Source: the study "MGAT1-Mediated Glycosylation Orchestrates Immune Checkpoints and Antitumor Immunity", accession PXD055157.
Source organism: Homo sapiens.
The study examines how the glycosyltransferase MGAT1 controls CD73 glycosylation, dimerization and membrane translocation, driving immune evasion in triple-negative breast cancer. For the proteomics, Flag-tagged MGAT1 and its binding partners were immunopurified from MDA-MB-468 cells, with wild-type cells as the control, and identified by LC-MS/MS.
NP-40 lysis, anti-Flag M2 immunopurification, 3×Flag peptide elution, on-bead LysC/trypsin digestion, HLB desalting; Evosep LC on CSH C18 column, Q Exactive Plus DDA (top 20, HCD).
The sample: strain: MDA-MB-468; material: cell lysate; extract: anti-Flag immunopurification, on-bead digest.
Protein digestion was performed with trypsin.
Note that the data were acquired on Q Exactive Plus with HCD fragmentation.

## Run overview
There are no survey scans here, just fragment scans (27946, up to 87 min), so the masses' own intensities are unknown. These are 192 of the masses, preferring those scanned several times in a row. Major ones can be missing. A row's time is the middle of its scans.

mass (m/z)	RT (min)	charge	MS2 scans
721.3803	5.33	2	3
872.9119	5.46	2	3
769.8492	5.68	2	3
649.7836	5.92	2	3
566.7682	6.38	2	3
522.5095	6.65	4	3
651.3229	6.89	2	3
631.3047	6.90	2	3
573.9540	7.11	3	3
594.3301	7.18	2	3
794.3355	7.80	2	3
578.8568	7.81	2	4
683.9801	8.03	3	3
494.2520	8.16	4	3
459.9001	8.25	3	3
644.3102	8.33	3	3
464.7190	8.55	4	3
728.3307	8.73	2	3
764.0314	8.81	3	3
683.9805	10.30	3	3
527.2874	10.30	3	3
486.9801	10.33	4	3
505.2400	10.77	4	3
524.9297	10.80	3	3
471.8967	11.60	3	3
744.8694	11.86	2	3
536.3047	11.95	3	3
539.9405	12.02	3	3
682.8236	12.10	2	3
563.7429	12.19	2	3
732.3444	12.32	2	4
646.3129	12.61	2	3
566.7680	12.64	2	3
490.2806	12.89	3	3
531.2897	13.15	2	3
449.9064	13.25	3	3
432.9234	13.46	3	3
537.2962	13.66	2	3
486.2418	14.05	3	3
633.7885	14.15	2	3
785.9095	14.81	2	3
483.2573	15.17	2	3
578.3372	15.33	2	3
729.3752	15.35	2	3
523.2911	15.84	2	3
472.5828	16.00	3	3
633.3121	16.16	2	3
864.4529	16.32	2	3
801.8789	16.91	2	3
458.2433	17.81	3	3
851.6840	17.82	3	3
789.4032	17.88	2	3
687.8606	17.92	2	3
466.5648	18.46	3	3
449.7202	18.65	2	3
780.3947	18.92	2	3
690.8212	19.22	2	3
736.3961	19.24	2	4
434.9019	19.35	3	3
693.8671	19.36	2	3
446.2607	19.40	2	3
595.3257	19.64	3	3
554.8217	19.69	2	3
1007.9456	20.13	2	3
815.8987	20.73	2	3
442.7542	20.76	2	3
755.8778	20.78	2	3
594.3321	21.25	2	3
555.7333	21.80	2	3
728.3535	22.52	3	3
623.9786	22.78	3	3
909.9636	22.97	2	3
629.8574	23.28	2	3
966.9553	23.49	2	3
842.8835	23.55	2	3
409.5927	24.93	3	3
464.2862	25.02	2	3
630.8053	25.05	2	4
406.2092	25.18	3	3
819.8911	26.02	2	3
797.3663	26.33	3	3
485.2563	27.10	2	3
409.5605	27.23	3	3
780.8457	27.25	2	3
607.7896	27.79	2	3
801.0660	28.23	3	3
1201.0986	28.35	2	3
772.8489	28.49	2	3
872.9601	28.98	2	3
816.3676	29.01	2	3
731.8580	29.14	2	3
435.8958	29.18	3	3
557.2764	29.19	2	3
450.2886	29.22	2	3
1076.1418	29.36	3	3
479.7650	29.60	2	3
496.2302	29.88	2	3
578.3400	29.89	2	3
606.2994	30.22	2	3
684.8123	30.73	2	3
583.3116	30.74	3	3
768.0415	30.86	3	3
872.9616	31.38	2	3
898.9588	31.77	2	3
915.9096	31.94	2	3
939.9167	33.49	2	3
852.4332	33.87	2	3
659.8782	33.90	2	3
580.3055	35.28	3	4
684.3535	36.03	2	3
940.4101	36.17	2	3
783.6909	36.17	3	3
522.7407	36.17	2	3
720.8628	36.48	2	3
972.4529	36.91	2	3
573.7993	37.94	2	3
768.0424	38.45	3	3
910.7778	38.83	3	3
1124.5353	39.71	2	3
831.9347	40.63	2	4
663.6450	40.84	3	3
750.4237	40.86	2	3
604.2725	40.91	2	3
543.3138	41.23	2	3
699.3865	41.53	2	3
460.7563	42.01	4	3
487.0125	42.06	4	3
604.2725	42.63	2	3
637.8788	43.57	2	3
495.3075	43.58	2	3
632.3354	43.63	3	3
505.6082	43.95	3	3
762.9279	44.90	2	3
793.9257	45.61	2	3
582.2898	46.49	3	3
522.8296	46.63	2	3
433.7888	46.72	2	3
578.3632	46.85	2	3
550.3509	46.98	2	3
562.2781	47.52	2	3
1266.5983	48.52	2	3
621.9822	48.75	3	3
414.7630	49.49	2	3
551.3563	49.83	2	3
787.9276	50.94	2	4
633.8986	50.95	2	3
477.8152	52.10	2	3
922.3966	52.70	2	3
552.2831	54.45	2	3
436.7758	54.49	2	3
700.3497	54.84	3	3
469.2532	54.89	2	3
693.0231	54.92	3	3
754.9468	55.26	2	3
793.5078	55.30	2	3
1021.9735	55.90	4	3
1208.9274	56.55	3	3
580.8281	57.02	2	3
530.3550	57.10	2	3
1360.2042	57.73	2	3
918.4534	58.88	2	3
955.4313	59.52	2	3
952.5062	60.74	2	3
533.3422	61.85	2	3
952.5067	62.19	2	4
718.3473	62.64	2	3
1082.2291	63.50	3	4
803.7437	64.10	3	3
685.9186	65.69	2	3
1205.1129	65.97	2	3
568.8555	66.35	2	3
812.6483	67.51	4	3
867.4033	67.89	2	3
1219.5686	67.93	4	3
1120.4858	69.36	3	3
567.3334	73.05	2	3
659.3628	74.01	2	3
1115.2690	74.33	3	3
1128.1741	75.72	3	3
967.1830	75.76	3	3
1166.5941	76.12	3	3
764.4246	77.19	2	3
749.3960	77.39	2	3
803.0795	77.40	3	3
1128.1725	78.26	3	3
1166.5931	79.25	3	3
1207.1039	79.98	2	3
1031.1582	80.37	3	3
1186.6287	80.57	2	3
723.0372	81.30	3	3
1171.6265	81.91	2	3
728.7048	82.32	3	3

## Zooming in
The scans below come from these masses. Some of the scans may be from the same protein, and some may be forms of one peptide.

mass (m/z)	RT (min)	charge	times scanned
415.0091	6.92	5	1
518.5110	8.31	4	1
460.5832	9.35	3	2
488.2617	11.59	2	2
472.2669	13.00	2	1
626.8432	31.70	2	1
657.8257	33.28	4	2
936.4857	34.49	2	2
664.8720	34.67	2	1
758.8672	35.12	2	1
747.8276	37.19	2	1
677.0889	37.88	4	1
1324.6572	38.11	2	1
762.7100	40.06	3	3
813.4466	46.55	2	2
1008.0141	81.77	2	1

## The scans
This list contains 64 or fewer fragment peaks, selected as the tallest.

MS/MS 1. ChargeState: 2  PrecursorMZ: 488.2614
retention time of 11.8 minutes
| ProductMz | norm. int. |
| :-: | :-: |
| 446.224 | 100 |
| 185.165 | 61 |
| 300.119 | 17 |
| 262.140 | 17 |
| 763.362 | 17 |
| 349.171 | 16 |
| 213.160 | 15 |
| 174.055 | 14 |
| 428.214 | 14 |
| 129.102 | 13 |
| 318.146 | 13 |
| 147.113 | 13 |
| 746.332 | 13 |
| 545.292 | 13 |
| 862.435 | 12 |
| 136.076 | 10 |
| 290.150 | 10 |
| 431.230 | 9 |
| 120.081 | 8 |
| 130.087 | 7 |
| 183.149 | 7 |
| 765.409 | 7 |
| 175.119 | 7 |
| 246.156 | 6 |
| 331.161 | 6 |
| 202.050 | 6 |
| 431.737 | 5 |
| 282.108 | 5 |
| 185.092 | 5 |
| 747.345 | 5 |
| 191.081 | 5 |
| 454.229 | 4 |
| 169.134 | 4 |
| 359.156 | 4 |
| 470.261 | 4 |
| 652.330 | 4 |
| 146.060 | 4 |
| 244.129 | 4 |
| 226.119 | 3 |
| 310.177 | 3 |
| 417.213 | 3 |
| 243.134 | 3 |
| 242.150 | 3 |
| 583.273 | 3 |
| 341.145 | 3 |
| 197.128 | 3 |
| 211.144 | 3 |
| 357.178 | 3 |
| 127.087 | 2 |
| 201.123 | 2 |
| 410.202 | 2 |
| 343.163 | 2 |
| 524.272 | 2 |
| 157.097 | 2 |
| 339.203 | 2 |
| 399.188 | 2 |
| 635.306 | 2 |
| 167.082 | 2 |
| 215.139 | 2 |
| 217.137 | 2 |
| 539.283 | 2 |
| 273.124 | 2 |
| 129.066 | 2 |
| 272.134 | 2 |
Likeliest peptide: LVW(diox)VPSDK
Chance of being right: 90%
Source protein: Myosin-9 (MYH9, P35579)
Peaks accounted for:
y1-18	129.102
y1-17	130.087
y1	147.113
int(PS-28)	157.097
int(PS-18)	167.082
int(VP-28)	169.134
int(PS)	185.092
a2	185.165
int(VP)	197.128
b2	213.160
y2-18	244.129
y2	262.140
int(PSD-18)	282.108
int(VW(diox)-28)	290.150
int(PSD)	300.119
int(VW(diox))	318.146
y3-18	331.161
y3	349.171
int(VPSD)	399.188
int(VW(diox)V)	417.213
y4-18	428.214
b3	431.230
y4	446.224
y5	545.292
y6-17	746.332
y6	763.362
y7	862.435

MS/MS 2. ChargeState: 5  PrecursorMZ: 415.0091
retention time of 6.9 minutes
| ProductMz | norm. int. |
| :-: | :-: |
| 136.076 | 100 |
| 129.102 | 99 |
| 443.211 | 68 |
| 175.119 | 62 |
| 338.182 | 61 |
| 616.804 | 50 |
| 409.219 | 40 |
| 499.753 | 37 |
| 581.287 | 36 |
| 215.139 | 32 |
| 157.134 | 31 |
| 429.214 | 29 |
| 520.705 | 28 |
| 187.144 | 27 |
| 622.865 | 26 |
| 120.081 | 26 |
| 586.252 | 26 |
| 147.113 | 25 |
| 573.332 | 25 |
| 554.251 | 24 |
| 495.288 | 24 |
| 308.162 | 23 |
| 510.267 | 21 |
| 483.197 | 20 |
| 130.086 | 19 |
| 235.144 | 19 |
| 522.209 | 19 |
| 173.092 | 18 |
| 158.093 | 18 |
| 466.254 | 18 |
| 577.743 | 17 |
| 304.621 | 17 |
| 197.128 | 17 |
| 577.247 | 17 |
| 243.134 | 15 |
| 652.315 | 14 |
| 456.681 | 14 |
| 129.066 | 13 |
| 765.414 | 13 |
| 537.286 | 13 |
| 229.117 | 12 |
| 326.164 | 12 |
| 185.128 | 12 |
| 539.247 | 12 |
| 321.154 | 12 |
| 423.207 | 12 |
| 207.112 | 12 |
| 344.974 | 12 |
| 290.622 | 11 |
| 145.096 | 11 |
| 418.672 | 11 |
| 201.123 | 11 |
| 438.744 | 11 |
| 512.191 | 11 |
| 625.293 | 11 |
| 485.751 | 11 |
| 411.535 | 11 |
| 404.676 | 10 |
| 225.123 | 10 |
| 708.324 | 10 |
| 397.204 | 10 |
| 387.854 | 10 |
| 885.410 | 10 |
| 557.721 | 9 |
Likeliest peptide: RHEMPPHIYAITDTAYR
Chance of being right: 99%
Source protein: Myosin-9 (MYH9, P35579)
Peaks accounted for:
immonium Y	136.076
int(TA-28)	145.096
int(AI-28)	157.134
y1-17	158.093
int(TA)	173.092
y1	175.119
int(AI)	185.128
int(IT-28)	187.144
int(IT-18)	197.128
int(IT)	215.139
y2-17	321.154
y2	338.182
b9(3+)	387.854
y3	409.219
b10(3+)	411.535
b3	423.207
b7(2+)	443.211
b8(2+)	499.753
y4	510.267
b4	554.251
b9(2+)	581.287
b10(2+)	616.804
y5	625.293
y6-18	708.324
b7	885.410

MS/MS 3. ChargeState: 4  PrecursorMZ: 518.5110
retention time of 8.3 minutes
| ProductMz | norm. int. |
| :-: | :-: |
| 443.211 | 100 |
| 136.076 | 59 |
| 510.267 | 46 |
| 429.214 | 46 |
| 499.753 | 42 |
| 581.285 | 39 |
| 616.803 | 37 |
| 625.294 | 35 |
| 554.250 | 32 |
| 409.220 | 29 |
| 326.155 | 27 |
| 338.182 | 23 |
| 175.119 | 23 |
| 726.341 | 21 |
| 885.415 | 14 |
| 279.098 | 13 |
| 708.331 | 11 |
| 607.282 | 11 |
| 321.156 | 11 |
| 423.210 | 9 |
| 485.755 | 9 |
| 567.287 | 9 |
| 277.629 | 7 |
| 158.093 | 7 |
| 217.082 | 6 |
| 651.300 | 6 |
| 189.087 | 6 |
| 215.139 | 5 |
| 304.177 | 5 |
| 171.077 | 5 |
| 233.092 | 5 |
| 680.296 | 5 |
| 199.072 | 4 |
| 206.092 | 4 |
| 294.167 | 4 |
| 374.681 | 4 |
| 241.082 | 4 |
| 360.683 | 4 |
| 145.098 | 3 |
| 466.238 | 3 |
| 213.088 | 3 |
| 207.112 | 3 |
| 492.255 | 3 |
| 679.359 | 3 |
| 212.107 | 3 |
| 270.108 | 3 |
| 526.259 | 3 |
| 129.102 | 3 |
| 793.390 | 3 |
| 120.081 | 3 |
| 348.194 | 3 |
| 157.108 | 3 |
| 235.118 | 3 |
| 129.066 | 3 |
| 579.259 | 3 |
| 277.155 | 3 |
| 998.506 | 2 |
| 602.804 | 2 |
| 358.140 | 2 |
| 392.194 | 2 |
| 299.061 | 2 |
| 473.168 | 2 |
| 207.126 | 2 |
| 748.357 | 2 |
Same neutral mass as scan 2, in a different charge state. Recurring here: scan 2's b8(2+), b9(2+), b10(2+), y1, y2, y3, y4 and y5.
Likeliest peptide: RHEMPPHIYAITDTAYR
Chance of being right: 99%
Source protein: Myosin-9 (MYH9, P35579)
Peaks accounted for:
immonium Y	136.076
y1-18	157.108
y1-17	158.093
y1	175.119
int(TD-28)	189.087
int(TD-18)	199.072
b3(2+)	212.107
int(IT)	215.139
int(TD)	217.082
int(PH)	235.118
int(IY)	277.155
b4(2+)	277.629
b2	294.167
y2-17	321.156
b5(2+)	326.155
y2	338.182
int(IYA)	348.194
int(EMP)	358.140
b6(2+)	374.681
y3-17	392.194
y3	409.220
b3	423.210
b7(2+)	443.211
y4-18	492.255
b8(2+)	499.753
y4	510.267
a4	526.259
b4	554.250
b9(2+)	581.285
y5-18	607.282
b10(2+)	616.803
y5	625.294
b5	651.300
int(PPHIYA)	679.359
y6-18	708.331
y6	726.341
b6	748.357
b7	885.415
b8	998.506

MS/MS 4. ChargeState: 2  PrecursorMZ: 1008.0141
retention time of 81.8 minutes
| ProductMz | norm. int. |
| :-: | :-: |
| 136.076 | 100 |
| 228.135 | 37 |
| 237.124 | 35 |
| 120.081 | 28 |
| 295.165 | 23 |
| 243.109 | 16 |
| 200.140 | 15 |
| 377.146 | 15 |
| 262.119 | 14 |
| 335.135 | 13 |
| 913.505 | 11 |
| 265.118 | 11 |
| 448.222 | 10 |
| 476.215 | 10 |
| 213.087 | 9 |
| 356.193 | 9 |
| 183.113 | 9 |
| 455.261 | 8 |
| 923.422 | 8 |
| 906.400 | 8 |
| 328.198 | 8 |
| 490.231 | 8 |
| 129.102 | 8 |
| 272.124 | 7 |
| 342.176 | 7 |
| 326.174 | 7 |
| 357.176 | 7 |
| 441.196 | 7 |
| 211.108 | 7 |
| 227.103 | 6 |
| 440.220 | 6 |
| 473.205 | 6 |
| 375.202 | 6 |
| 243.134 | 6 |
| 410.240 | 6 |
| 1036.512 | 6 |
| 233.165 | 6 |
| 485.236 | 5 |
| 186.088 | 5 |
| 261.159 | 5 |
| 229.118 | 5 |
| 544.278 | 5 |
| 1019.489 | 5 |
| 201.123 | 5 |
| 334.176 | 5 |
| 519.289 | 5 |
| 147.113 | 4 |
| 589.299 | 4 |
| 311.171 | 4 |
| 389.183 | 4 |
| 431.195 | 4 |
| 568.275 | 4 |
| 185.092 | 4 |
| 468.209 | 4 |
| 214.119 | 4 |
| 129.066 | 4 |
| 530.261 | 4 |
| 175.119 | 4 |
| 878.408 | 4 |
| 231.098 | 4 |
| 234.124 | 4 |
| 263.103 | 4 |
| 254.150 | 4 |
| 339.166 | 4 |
Likeliest peptide: INFDVNGYIVGANIETYL
Chance of being right: 85%
Other contenders: none of these (prob. 15%)
Source protein: Myosin-9 (MYH9, P35579)
Peaks accounted for:
immonium F	120.081
int(GA)	129.066
immonium Y	136.076
int(AN)	186.088
a2	200.140
b2-17	211.108
int(ET-18)	213.087
int(VN)	214.119
b2	228.135
int(ET)	231.098
int(NF-28)	234.124
int(TY-28)	237.124
int(GAN)	243.109
int(IE)	243.134
int(NF)	262.119
int(FD)	263.103
int(TY)	265.118
y2	295.165
int(GYI)	334.176
int(NGY)	335.135
int(NIE-18)	339.166
int(VGAN)	342.176
int(GANI)	356.193
int(NIE)	357.176
b3	375.202
int(NFD)	377.146
int(NGYI)	448.222
b4-17	473.205
int(NFDV)	476.215
b4	490.231
b5	589.299
b8-17	906.400
b8	923.422
b9-17	1019.489
b9	1036.512

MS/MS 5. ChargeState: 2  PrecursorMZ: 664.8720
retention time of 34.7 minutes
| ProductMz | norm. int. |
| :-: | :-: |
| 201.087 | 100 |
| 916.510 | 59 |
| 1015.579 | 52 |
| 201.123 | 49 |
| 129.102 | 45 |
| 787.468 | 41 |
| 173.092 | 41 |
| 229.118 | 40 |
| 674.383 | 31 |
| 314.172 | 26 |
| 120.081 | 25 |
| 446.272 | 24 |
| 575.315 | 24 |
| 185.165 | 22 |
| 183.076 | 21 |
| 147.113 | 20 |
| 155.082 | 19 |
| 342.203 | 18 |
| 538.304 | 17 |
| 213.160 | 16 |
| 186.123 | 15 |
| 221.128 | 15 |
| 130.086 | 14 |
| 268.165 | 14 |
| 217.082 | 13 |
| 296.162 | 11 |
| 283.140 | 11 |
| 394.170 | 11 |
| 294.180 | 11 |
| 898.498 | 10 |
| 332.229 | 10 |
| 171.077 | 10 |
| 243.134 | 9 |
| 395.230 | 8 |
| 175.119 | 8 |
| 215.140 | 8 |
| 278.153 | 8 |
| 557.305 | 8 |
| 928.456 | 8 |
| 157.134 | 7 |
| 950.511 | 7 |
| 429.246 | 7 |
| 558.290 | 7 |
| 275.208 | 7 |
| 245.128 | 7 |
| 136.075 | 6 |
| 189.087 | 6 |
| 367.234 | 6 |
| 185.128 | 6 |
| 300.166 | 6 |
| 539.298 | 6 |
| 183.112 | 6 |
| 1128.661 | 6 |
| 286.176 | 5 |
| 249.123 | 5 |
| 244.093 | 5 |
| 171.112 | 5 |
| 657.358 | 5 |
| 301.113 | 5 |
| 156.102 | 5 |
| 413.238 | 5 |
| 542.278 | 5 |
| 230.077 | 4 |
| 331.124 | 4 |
Likeliest peptide: EAIVELVENGKK
Chance of being right: 90%
Source protein: Myosin-9 (MYH9, P35579)
Peaks accounted for:
y1-18	129.102
y1-17	130.086
y1	147.113
int(AI-28)	157.134
a2	173.092
b2-18	183.076
int(AI)	185.128
int(IV-28)	185.165
int(GK)	186.123
b2	201.087
int(VE-28)	201.123
int(IV)	213.160
int(EL-28)	215.140
int(VE)	229.118
int(EL)	243.134
int(EN)	244.093
y2	275.208
a3	286.176
b3-18	296.162
int(NGK)	300.166
int(ENG)	301.113
b3	314.172
y3	332.229
int(IVE)	342.203
b4-18	395.230
b4	413.238
y4-17	429.246
y4	446.272
b5	542.278
y5-18	557.305
y5-17	558.290
y5	575.315
y6-17	657.358
y6	674.383
y7	787.468
y8-18	898.498
y8	916.510
y9	1015.579
y10	1128.661

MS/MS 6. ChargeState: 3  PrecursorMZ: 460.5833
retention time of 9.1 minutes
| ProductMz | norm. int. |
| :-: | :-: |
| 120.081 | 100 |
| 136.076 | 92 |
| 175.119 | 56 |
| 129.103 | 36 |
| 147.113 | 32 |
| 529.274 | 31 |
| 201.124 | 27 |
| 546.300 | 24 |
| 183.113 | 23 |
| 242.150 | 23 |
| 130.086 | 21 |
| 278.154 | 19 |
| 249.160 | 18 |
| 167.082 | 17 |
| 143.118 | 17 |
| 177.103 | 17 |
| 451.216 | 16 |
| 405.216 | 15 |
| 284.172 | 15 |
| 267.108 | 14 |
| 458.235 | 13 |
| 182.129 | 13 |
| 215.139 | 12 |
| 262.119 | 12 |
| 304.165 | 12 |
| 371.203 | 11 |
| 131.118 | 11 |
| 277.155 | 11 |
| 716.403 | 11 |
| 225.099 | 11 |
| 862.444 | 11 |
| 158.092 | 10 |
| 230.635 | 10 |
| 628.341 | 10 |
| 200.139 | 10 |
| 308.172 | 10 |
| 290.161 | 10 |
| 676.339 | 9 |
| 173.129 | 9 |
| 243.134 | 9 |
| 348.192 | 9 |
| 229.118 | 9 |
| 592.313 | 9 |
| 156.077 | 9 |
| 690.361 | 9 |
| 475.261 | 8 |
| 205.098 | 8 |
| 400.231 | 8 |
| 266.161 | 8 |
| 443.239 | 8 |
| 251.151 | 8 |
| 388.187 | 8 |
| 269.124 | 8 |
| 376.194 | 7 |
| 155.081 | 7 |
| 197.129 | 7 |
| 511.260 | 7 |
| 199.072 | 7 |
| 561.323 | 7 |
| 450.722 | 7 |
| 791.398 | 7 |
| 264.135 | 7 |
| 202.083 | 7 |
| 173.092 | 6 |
Likeliest peptide: IQYLAYVASSHK
Chance of being right: 99%
Source protein: Myosin-9 (MYH9, P35579)
Peaks accounted for:
y1-18	129.103
y1-17	130.086
immonium Y	136.076
y1	147.113
y3-18(2+)	177.103
b2	242.150
y2-18	266.161
y2	284.172
int(YLA)	348.192
y3	371.203
b3-17	388.187
b3	405.216
y4	458.235
y5-18	511.260
y5	529.274
y6	628.341
y7	791.398
y8	862.444

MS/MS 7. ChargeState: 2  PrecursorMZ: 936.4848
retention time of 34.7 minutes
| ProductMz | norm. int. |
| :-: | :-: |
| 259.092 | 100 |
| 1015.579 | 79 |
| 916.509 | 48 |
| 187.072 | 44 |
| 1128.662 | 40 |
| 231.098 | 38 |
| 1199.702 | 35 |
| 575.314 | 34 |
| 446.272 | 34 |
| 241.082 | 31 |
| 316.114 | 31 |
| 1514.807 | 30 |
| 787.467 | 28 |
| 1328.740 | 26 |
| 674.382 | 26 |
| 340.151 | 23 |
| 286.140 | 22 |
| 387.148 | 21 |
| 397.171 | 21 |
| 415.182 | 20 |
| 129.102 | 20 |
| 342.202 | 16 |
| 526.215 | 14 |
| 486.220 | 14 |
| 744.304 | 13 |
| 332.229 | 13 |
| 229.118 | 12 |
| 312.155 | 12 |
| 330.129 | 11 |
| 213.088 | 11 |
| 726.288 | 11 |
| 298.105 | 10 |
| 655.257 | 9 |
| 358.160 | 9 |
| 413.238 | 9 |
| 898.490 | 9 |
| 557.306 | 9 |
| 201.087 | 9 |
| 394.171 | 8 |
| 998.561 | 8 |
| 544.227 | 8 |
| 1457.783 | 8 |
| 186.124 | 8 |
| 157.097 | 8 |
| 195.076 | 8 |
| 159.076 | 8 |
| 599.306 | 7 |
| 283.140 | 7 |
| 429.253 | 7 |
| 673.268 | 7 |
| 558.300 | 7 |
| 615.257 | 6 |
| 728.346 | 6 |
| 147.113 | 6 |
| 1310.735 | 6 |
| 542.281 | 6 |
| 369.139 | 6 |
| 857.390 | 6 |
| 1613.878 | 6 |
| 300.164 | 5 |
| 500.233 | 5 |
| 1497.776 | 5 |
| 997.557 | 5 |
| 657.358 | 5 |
Relative to scan 5, the neutral mass is about 543.23 Da heavier. The peaks in common include that scan's y3, y4, y5, y6, y7, y8, y9 and y10. Shifted by that mass: that scan's b2 to 744.304 (b7 here), b3 to 857.390 (b8 here).
Likeliest peptide: EEVGEEAIVELVENGKK
Chance of being right: 99%
Source protein: Myosin-9 (MYH9, P35579)
Peaks accounted for:
y1-18	129.102
y1	147.113
int(VG)	157.097
int(GE-28)	159.076
int(GK)	186.124
int(GE)	187.072
int(EA)	201.087
int(EV)	229.118
a2	231.098
b2-18	241.082
b2	259.092
int(EVG)	286.140
int(GEE-18)	298.105
int(NGK)	300.164
int(GEE)	316.114
int(EEA)	330.129
y3	332.229
b3-18	340.151
int(IVE)	342.202
b3	358.160
int(GEEA)	387.148
b4-18	397.171
int(EAIV)	413.238
b4	415.182
y4	446.272
b5-18	526.215
b5	544.227
y5-18	557.306
y5	575.314
b6-18	655.257
y6-17	657.358
b6	673.268
y6	674.382
b7-18	726.288
b7	744.304
y7	787.467
b8	857.390
y8	916.509
y9-17	998.561
y9	1015.579
y10	1128.662
y11	1199.702
y12-18	1310.735
y12	1328.740
y13	1457.783
y14-17	1497.776
y14	1514.807
y15	1613.878

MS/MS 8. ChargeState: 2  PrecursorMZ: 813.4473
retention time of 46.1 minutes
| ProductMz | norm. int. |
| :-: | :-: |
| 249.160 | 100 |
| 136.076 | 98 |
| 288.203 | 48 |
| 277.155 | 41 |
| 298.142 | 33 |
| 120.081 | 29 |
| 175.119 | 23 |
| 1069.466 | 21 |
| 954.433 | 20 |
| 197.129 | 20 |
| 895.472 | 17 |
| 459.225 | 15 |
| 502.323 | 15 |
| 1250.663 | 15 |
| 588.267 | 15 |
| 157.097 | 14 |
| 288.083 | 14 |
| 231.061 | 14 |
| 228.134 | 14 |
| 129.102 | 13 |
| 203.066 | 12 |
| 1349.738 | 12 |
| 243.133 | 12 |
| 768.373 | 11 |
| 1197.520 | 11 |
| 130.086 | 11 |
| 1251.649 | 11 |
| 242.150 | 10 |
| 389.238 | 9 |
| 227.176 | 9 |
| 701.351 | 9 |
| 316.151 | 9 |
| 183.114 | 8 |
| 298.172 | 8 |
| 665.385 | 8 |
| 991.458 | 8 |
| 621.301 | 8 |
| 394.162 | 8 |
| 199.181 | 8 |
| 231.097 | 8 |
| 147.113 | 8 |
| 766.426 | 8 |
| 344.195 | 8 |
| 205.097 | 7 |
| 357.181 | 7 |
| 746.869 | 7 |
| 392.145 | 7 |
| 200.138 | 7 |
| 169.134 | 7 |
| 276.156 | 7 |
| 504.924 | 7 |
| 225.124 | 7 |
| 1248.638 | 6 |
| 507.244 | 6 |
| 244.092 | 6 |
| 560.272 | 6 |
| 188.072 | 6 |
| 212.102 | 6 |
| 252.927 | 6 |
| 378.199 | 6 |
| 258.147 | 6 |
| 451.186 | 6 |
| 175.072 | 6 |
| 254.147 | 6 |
Likeliest peptide: YIVGANIETYLLEK
Chance of being right: 99%
Source protein: Myosin-9 (MYH9, P35579) (or a close relative)
Peaks accounted for:
y1-18	129.102
y1-17	130.086
immonium Y	136.076
y1	147.113
int(VGA)	228.134
a2	249.160
y2-18	258.147
y2	276.156
b2	277.155
int(TYL)	378.199
y3	389.238
int(ETY)	394.162
y4	502.323
int(IETY)	507.244
y5	665.385
y6	766.426
y7	895.472
y11	1250.663
y12	1349.738

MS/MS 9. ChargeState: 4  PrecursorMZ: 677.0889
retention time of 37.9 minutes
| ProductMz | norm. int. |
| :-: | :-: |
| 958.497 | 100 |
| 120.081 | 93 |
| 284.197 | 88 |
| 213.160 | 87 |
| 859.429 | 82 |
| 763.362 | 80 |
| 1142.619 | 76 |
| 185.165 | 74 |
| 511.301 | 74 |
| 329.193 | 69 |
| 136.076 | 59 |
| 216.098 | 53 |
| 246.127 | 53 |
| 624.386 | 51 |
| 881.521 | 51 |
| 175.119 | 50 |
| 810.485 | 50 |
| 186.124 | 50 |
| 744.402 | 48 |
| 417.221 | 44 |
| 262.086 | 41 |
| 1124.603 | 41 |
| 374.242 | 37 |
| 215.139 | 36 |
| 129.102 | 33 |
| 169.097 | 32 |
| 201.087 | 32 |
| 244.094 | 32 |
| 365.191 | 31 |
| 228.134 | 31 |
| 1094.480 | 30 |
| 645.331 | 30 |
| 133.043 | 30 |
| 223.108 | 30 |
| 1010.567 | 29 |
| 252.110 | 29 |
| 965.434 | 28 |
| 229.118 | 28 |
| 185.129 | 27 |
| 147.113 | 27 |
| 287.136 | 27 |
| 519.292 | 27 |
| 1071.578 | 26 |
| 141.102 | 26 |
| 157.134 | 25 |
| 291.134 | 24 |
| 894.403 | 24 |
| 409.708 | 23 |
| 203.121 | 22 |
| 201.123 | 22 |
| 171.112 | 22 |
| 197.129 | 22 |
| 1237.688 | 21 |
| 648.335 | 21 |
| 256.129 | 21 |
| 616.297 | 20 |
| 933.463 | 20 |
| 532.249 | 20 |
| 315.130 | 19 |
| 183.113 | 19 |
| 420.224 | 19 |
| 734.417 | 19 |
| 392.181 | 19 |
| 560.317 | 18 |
Likeliest peptide: FSK(cam)VEDMAELTC(cam)LNEASVLHNLK
Chance of being right: 45%
Other contenders: (cam)-FSKVEDMAELTC(cam)LNEASVLHNLK (prob. 25%); none of these (prob. 30%)
The site of the modification is ambiguous.
Source protein: Myosin-9 (MYH9, P35579) (or a close relative), if the peptide is right
Fragments explained for the leading candidate:
immonium F	120.081
y1-18	129.102
immonium C(cam)	133.043
y1	147.113
int(NEA)	315.130
int(LHN)	365.191
y3	374.242
b3	420.224
y4	511.301
b4	519.292
y5	624.386
b5	648.335
b6	763.362
y7	810.485
y8	881.521
b7	894.403
b8	965.434
y9	1010.567
b9	1094.480
y10	1124.603
y11	1237.688

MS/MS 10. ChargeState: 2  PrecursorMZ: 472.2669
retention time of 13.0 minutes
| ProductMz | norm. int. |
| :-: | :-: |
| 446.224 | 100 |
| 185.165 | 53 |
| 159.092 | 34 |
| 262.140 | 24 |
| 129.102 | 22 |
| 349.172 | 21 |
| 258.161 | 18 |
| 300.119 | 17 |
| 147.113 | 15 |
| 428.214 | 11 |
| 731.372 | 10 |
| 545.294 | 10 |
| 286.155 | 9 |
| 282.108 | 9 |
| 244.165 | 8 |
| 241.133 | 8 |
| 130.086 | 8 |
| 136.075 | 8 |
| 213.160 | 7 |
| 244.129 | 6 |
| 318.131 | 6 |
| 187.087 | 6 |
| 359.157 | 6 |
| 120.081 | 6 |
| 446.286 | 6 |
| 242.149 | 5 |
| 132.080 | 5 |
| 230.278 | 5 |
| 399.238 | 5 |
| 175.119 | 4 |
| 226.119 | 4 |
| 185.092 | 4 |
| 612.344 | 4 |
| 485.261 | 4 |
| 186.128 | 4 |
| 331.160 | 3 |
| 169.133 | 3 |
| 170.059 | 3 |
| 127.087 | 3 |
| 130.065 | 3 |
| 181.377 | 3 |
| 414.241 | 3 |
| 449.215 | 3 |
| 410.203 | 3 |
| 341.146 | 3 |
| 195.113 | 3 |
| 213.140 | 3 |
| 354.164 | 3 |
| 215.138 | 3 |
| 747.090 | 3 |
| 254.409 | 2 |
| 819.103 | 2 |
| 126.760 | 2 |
Against scan 1, this peptide measures about 31.99 Da lighter. The peaks in common include that scan's b2, y1, y2, y3, y4 and y5. Shifted by that mass: scan 1's b3 to 399.238, y6 to 731.372.
Likeliest peptide: LVWVPSDK
Chance of being right: 99%
Source protein: Myosin-9 (MYH9, P35579)
Peaks accounted for:
y1-18	129.102
y1-17	130.086
y1	147.113
immonium W	159.092
int(PS)	185.092
a2	185.165
b2	213.160
y2-18	244.129
int(VW-28)	258.161
y2	262.140
int(PSD-18)	282.108
int(VW)	286.155
int(PSD)	300.119
y3-18	331.160
y3	349.172
b3	399.238
y4-18	428.214
y4	446.224
y5	545.294
y6	731.372

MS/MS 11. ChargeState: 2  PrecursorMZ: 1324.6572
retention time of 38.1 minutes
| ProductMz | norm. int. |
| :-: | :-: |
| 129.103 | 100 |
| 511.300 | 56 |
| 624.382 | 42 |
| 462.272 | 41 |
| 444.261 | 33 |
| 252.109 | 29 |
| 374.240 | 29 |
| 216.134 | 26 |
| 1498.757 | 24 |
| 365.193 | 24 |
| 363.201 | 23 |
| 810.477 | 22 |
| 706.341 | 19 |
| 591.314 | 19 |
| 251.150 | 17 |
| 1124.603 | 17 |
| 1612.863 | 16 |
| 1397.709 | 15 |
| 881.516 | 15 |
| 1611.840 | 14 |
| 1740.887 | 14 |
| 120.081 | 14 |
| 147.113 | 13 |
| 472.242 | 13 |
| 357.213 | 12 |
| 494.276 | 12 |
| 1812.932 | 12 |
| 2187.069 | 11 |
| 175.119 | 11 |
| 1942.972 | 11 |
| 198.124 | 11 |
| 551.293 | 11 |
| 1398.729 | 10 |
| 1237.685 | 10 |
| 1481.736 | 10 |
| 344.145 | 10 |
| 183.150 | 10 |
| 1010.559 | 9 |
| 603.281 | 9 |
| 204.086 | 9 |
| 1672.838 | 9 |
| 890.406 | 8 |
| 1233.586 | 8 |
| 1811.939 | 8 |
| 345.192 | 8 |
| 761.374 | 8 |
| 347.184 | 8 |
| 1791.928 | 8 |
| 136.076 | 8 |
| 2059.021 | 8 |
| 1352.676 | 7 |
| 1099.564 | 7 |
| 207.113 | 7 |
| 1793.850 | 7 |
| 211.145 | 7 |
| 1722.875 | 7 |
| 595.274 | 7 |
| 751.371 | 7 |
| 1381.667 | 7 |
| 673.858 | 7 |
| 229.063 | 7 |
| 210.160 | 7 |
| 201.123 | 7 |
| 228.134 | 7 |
Likeliest peptide: FSKVEDMAELTC(cam)LNEASVLHNLK
Chance of being right: 99%
Source protein: Myosin-9 (MYH9, P35579) (or a close relative)
Peaks accounted for:
immonium F	120.081
y1-18	129.103
y1	147.113
int(SK-18)	198.124
a2	207.113
int(SK)	216.134
int(LN)	228.134
int(LH)	251.150
int(HN)	252.109
int(VED)	344.145
b3-18	345.192
y3-17	357.213
b3	363.201
int(LHN)	365.193
y3	374.240
b4-18	444.261
b4	462.272
int(KVED)	472.242
y4-17	494.276
y4	511.300
b5	591.314
y5	624.382
b6	706.341
y7	810.477
y8	881.516
b8-18	890.406
y9	1010.559
y10	1124.603
b11-18	1233.586
y11	1237.685
y12	1397.709
y13-17	1481.736
y13	1498.757
y14	1611.840
y15-18	1722.875
y15	1740.887
y16	1811.939
y16 isotope	1812.932
y17	1942.972
y19	2187.069

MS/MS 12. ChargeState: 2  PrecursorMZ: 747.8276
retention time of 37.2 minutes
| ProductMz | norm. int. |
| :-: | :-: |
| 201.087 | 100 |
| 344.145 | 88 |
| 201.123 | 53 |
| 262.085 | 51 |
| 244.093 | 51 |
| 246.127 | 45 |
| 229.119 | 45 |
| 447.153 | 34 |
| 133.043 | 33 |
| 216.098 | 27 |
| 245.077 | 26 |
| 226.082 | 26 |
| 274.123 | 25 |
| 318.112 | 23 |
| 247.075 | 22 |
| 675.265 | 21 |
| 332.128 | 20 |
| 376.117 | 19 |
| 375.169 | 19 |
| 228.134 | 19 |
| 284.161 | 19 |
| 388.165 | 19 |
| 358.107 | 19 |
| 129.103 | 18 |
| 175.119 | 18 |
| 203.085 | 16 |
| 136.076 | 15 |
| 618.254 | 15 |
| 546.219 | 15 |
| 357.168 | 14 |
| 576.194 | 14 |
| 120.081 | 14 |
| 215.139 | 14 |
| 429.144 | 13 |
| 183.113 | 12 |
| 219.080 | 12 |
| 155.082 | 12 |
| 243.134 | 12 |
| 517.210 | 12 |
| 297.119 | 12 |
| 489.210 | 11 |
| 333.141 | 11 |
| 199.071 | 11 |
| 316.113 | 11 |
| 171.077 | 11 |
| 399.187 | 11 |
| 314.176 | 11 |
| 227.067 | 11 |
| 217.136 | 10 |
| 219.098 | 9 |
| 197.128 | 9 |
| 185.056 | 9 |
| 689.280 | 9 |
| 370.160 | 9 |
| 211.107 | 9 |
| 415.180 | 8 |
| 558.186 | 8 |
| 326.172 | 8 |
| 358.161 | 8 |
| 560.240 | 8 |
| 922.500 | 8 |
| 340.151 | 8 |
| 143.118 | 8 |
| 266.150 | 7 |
Likeliest peptide: VEDMAELTC(cam)LNEA
Chance of being right: 99%
Source protein: Myosin-9 (MYH9, P35579) (or a close relative)
Peaks accounted for:
immonium C(cam)	133.043
y2-18	201.087
a2	201.123
b2-18	211.107
y2	219.098
b2	229.119
y3-17	316.113
int(DMA)	318.112
int(MAE)	332.128
y3	333.141
b3	344.145
int(EDM-18)	358.107
int(LTC(cam))	375.169
int(EDM)	376.117
int(C(cam)LN)	388.165
int(EDMA)	447.153
int(TC(cam)LN)	489.210
int(C(cam)LNE)	517.210
b5	546.219
b6	675.265

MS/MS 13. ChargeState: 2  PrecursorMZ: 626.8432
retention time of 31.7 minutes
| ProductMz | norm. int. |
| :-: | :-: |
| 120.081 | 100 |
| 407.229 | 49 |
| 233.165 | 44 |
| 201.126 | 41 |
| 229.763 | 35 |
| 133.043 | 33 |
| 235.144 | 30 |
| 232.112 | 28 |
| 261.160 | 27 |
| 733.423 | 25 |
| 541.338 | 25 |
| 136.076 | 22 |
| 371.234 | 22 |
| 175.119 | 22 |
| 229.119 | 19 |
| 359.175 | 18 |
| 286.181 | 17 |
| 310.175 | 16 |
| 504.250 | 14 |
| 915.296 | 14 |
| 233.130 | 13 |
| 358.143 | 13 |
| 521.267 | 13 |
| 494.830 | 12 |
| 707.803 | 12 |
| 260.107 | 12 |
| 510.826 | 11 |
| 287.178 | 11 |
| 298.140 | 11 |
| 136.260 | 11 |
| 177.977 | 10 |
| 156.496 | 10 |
Likeliest peptide: LFC(cam)VVINPYK
Chance of being right: 99%
Source protein: Myosin-9 (MYH9, P35579) (or a close relative)
Peaks accounted for:
immonium F	120.081
immonium C(cam)	133.043
immonium Y	136.076
int(C(cam)V-28)	232.112
a2	233.165
int(C(cam)V)	260.107
b2	261.160
y2	310.175
int(C(cam)VV)	359.175
y3	407.229
y4-17	504.250
y4	521.267
y6	733.423

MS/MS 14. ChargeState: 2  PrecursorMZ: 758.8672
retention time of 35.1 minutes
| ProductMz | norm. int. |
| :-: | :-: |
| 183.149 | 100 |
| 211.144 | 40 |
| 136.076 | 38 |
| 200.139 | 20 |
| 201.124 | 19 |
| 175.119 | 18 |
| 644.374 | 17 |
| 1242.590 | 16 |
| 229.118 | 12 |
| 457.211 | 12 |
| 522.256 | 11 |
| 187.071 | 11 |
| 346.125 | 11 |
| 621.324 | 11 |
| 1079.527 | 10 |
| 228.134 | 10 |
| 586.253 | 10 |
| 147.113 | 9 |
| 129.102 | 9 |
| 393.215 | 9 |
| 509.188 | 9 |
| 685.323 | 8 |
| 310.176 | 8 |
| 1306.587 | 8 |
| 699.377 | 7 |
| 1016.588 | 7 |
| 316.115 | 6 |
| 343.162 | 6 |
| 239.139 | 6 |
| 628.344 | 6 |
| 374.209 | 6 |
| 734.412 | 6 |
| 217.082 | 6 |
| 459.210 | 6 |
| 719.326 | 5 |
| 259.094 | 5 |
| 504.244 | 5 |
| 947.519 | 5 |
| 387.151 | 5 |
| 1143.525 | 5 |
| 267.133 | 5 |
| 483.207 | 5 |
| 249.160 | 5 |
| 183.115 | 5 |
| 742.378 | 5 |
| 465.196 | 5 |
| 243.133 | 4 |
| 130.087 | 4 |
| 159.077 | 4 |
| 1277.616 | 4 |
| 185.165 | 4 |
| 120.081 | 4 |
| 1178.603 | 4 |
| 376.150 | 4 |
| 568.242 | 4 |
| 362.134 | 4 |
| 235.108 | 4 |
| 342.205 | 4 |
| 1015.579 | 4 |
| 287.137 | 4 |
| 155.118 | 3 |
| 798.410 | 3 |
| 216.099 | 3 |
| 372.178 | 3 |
Likeliest peptide: PIYSEEIVEM(ox)YK
Chance of being right: 99%
Source protein: Myosin-9 (MYH9, P35579)
Peaks accounted for:
y1-18	129.102
y1-17	130.087
immonium Y	136.076
y1	147.113
a2	183.149
int(VE-28)	201.124
b2	211.144
int(SE)	217.082
int(VE)	229.118
int(EI)	243.133
int(EE)	259.094
y2	310.176
int(EIV)	342.205
int(SEE)	346.125
int(EEI)	372.178
b3	374.209
y3-64	393.215
y3	457.211
int(SEEI)	459.210
int(YSEE)	509.188
y4-64	522.256
y4-18	568.242
y4	586.253
y5-64	621.324
y5	685.323
b6	719.326
y6-64	734.412
y6	798.410
y9-64	1079.527
y9	1143.525
y10-64	1242.590
y10	1306.587

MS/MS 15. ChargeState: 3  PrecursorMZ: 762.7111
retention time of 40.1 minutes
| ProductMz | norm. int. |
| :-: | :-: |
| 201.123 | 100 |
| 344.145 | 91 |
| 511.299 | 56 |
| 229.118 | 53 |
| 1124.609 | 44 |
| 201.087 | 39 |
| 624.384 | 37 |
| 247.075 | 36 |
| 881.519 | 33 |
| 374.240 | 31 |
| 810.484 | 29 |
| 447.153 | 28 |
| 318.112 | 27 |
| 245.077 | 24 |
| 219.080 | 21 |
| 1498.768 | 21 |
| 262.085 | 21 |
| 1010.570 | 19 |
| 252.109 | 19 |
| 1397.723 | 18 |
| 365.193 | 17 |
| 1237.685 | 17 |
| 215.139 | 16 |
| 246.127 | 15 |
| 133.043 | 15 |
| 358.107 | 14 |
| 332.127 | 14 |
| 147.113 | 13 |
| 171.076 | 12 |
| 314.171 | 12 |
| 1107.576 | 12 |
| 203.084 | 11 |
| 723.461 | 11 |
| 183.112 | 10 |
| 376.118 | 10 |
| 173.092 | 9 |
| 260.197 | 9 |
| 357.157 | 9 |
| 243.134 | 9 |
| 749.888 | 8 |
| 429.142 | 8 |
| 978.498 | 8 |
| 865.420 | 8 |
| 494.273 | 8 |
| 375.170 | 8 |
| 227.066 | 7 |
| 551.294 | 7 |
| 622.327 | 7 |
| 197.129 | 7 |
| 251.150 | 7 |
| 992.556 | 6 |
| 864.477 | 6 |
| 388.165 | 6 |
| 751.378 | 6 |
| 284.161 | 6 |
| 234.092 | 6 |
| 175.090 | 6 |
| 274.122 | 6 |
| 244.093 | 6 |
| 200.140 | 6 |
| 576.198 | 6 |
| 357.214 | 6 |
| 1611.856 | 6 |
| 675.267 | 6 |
Relative to scan 11, the neutral mass is about 362.19 Da lighter. Recurring here: that scan's y7, y8, y9, y10, y11, y12, y13 and y14. Moved by the same mass: scan 11's b5 to 229.118 (b2 here), b6 to 344.145 (b3 here).
Likeliest peptide: VEDMAELTC(cam)LNEASVLHNLK
Chance of being right: 99%
Source protein: Myosin-9 (MYH9, P35579) (or a close relative)
Peaks accounted for:
immonium C(cam)	133.043
y1	147.113
int(AE-28)	173.092
int(MA-28)	175.090
int(LT-18)	197.129
int(AE)	201.087
a2	201.123
int(MA)	203.084
int(LT)	215.139
int(DM-28)	219.080
int(ED-18)	227.066
b2	229.118
int(TC(cam)-28)	234.092
int(EL)	243.134
int(NE)	244.093
int(ED)	245.077
int(C(cam)L-28)	246.127
int(DM)	247.075
int(LH)	251.150
int(HN)	252.109
y2	260.197
int(TC(cam))	262.085
int(C(cam)L)	274.122
int(AEL)	314.171
int(DMA)	318.112
int(MAE)	332.127
b3	344.145
int(LTC(cam)-18)	357.157
y3-17	357.214
int(EDM-18)	358.107
int(LHN)	365.193
y3	374.240
int(LTC(cam))	375.170
int(EDM)	376.118
int(C(cam)LN)	388.165
int(EDMA)	447.153
y4-17	494.273
y4	511.299
y5	624.384
b6	675.267
y13(2+)	749.888
y7	810.484
y8	881.519
y9-18	992.556
y9	1010.570
y10-17	1107.576
y10	1124.609
y11	1237.685
y12	1397.723
y13	1498.768
y14	1611.856

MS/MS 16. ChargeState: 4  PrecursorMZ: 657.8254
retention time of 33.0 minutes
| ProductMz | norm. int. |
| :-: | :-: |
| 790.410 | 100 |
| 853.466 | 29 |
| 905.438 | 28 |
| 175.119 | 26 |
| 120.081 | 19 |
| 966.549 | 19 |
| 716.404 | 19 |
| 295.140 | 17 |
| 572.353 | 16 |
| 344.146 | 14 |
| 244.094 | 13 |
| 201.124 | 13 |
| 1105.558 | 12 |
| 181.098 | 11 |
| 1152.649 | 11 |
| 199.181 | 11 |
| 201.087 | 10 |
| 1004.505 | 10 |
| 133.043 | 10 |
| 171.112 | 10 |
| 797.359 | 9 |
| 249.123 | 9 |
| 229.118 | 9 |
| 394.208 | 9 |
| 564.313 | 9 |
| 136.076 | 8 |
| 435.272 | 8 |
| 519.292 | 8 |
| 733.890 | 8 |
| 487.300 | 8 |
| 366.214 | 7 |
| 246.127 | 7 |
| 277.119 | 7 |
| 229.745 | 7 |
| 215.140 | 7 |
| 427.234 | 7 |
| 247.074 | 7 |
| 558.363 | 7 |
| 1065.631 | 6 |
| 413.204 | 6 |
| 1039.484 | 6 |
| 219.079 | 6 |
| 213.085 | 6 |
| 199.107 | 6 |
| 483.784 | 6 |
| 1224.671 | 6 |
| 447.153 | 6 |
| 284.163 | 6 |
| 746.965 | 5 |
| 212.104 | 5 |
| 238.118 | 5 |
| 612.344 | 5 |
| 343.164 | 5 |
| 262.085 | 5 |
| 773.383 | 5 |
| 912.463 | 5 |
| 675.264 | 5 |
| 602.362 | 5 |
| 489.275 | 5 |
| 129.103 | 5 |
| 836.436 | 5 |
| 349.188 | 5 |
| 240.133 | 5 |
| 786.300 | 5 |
Relative to scan 15, this peptide measures about 342.16 Da heavier. Shared peaks include scan 15's b2, b3 and b6. Shifted by that mass: that scan's y1 to 489.275 (y3 here), y2 to 602.362 (y4 here), y3 to 716.404 (y5 here), y4 to 853.466 (y6 here), y5 to 966.549 (y7 here).
Likeliest peptide: VEDMAELTC(cam)LNEASVLHNLK(cam)ER
Chance of being right: 75%
Other contenders: VEDMAELTC(cam)LNEASVLHNLKE(cam)R (prob. 15%)
The site of the modification is ambiguous.
Source protein: Myosin-9 (MYH9, P35579)
Fragments explained for the leading candidate:
immonium C(cam)	133.043
y1	175.119
a2	201.124
b2	229.118
b3	344.146
y6(2+)	427.234
int(EDMA)	447.153
y7(2+)	483.784
y3	489.275
y4	602.362
y10(2+)	612.344
b6	675.264
y5	716.404
y12(2+)	733.890
y6-17	836.436
y6	853.466
y15-17(2+)	912.463
y7	966.549
y9	1152.649

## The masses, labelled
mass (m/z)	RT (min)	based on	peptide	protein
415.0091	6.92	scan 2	RHEMPPHIYAITDTAYR	MYH9
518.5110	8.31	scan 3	RHEMPPHIYAITDTAYR	MYH9
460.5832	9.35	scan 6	IQYLAYVASSHK	MYH9
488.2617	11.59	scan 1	LVW(diox)VPSDK	MYH9
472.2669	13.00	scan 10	LVWVPSDK	MYH9
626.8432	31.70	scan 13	LFC(cam)VVINPYK	MYH9 (or a close relative)
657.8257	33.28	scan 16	VEDMAELTC(cam)LNEASVLHNLK(cam)ER (site uncertain)	MYH9
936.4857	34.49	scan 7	EEVGEEAIVELVENGKK	MYH9
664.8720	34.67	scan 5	EAIVELVENGKK	MYH9
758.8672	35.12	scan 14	PIYSEEIVEM(ox)YK	MYH9
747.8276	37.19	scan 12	VEDMAELTC(cam)LNEA	MYH9 (or a close relative)
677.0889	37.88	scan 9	FSK(cam)VEDMAELTC(cam)LNEASVLHNLK (only a guess)	MYH9 (or a close relative), if the peptide is right
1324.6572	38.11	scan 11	FSKVEDMAELTC(cam)LNEASVLHNLK	MYH9 (or a close relative)
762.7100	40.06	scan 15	VEDMAELTC(cam)LNEASVLHNLK	MYH9 (or a close relative)
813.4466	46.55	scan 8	YIVGANIETYLLEK	MYH9 (or a close relative)
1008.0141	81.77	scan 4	INFDVNGYIVGANIETYL	MYH9

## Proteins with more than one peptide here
- Scans 1, 2, 3, 4, 5, 6, 7, 8, 10, 11, 12, 13, 14, 15 and 16: 13 peptides of Myosin-9 (MYH9, P35579). These scans cover residues 31-38, 48-64, 80-104, 116-125, 128-139, 143-159, 188-199 and 241-261 of its 1960 residues. 5 of the peptides could also come from a close relative. Scan 9 may belong here too.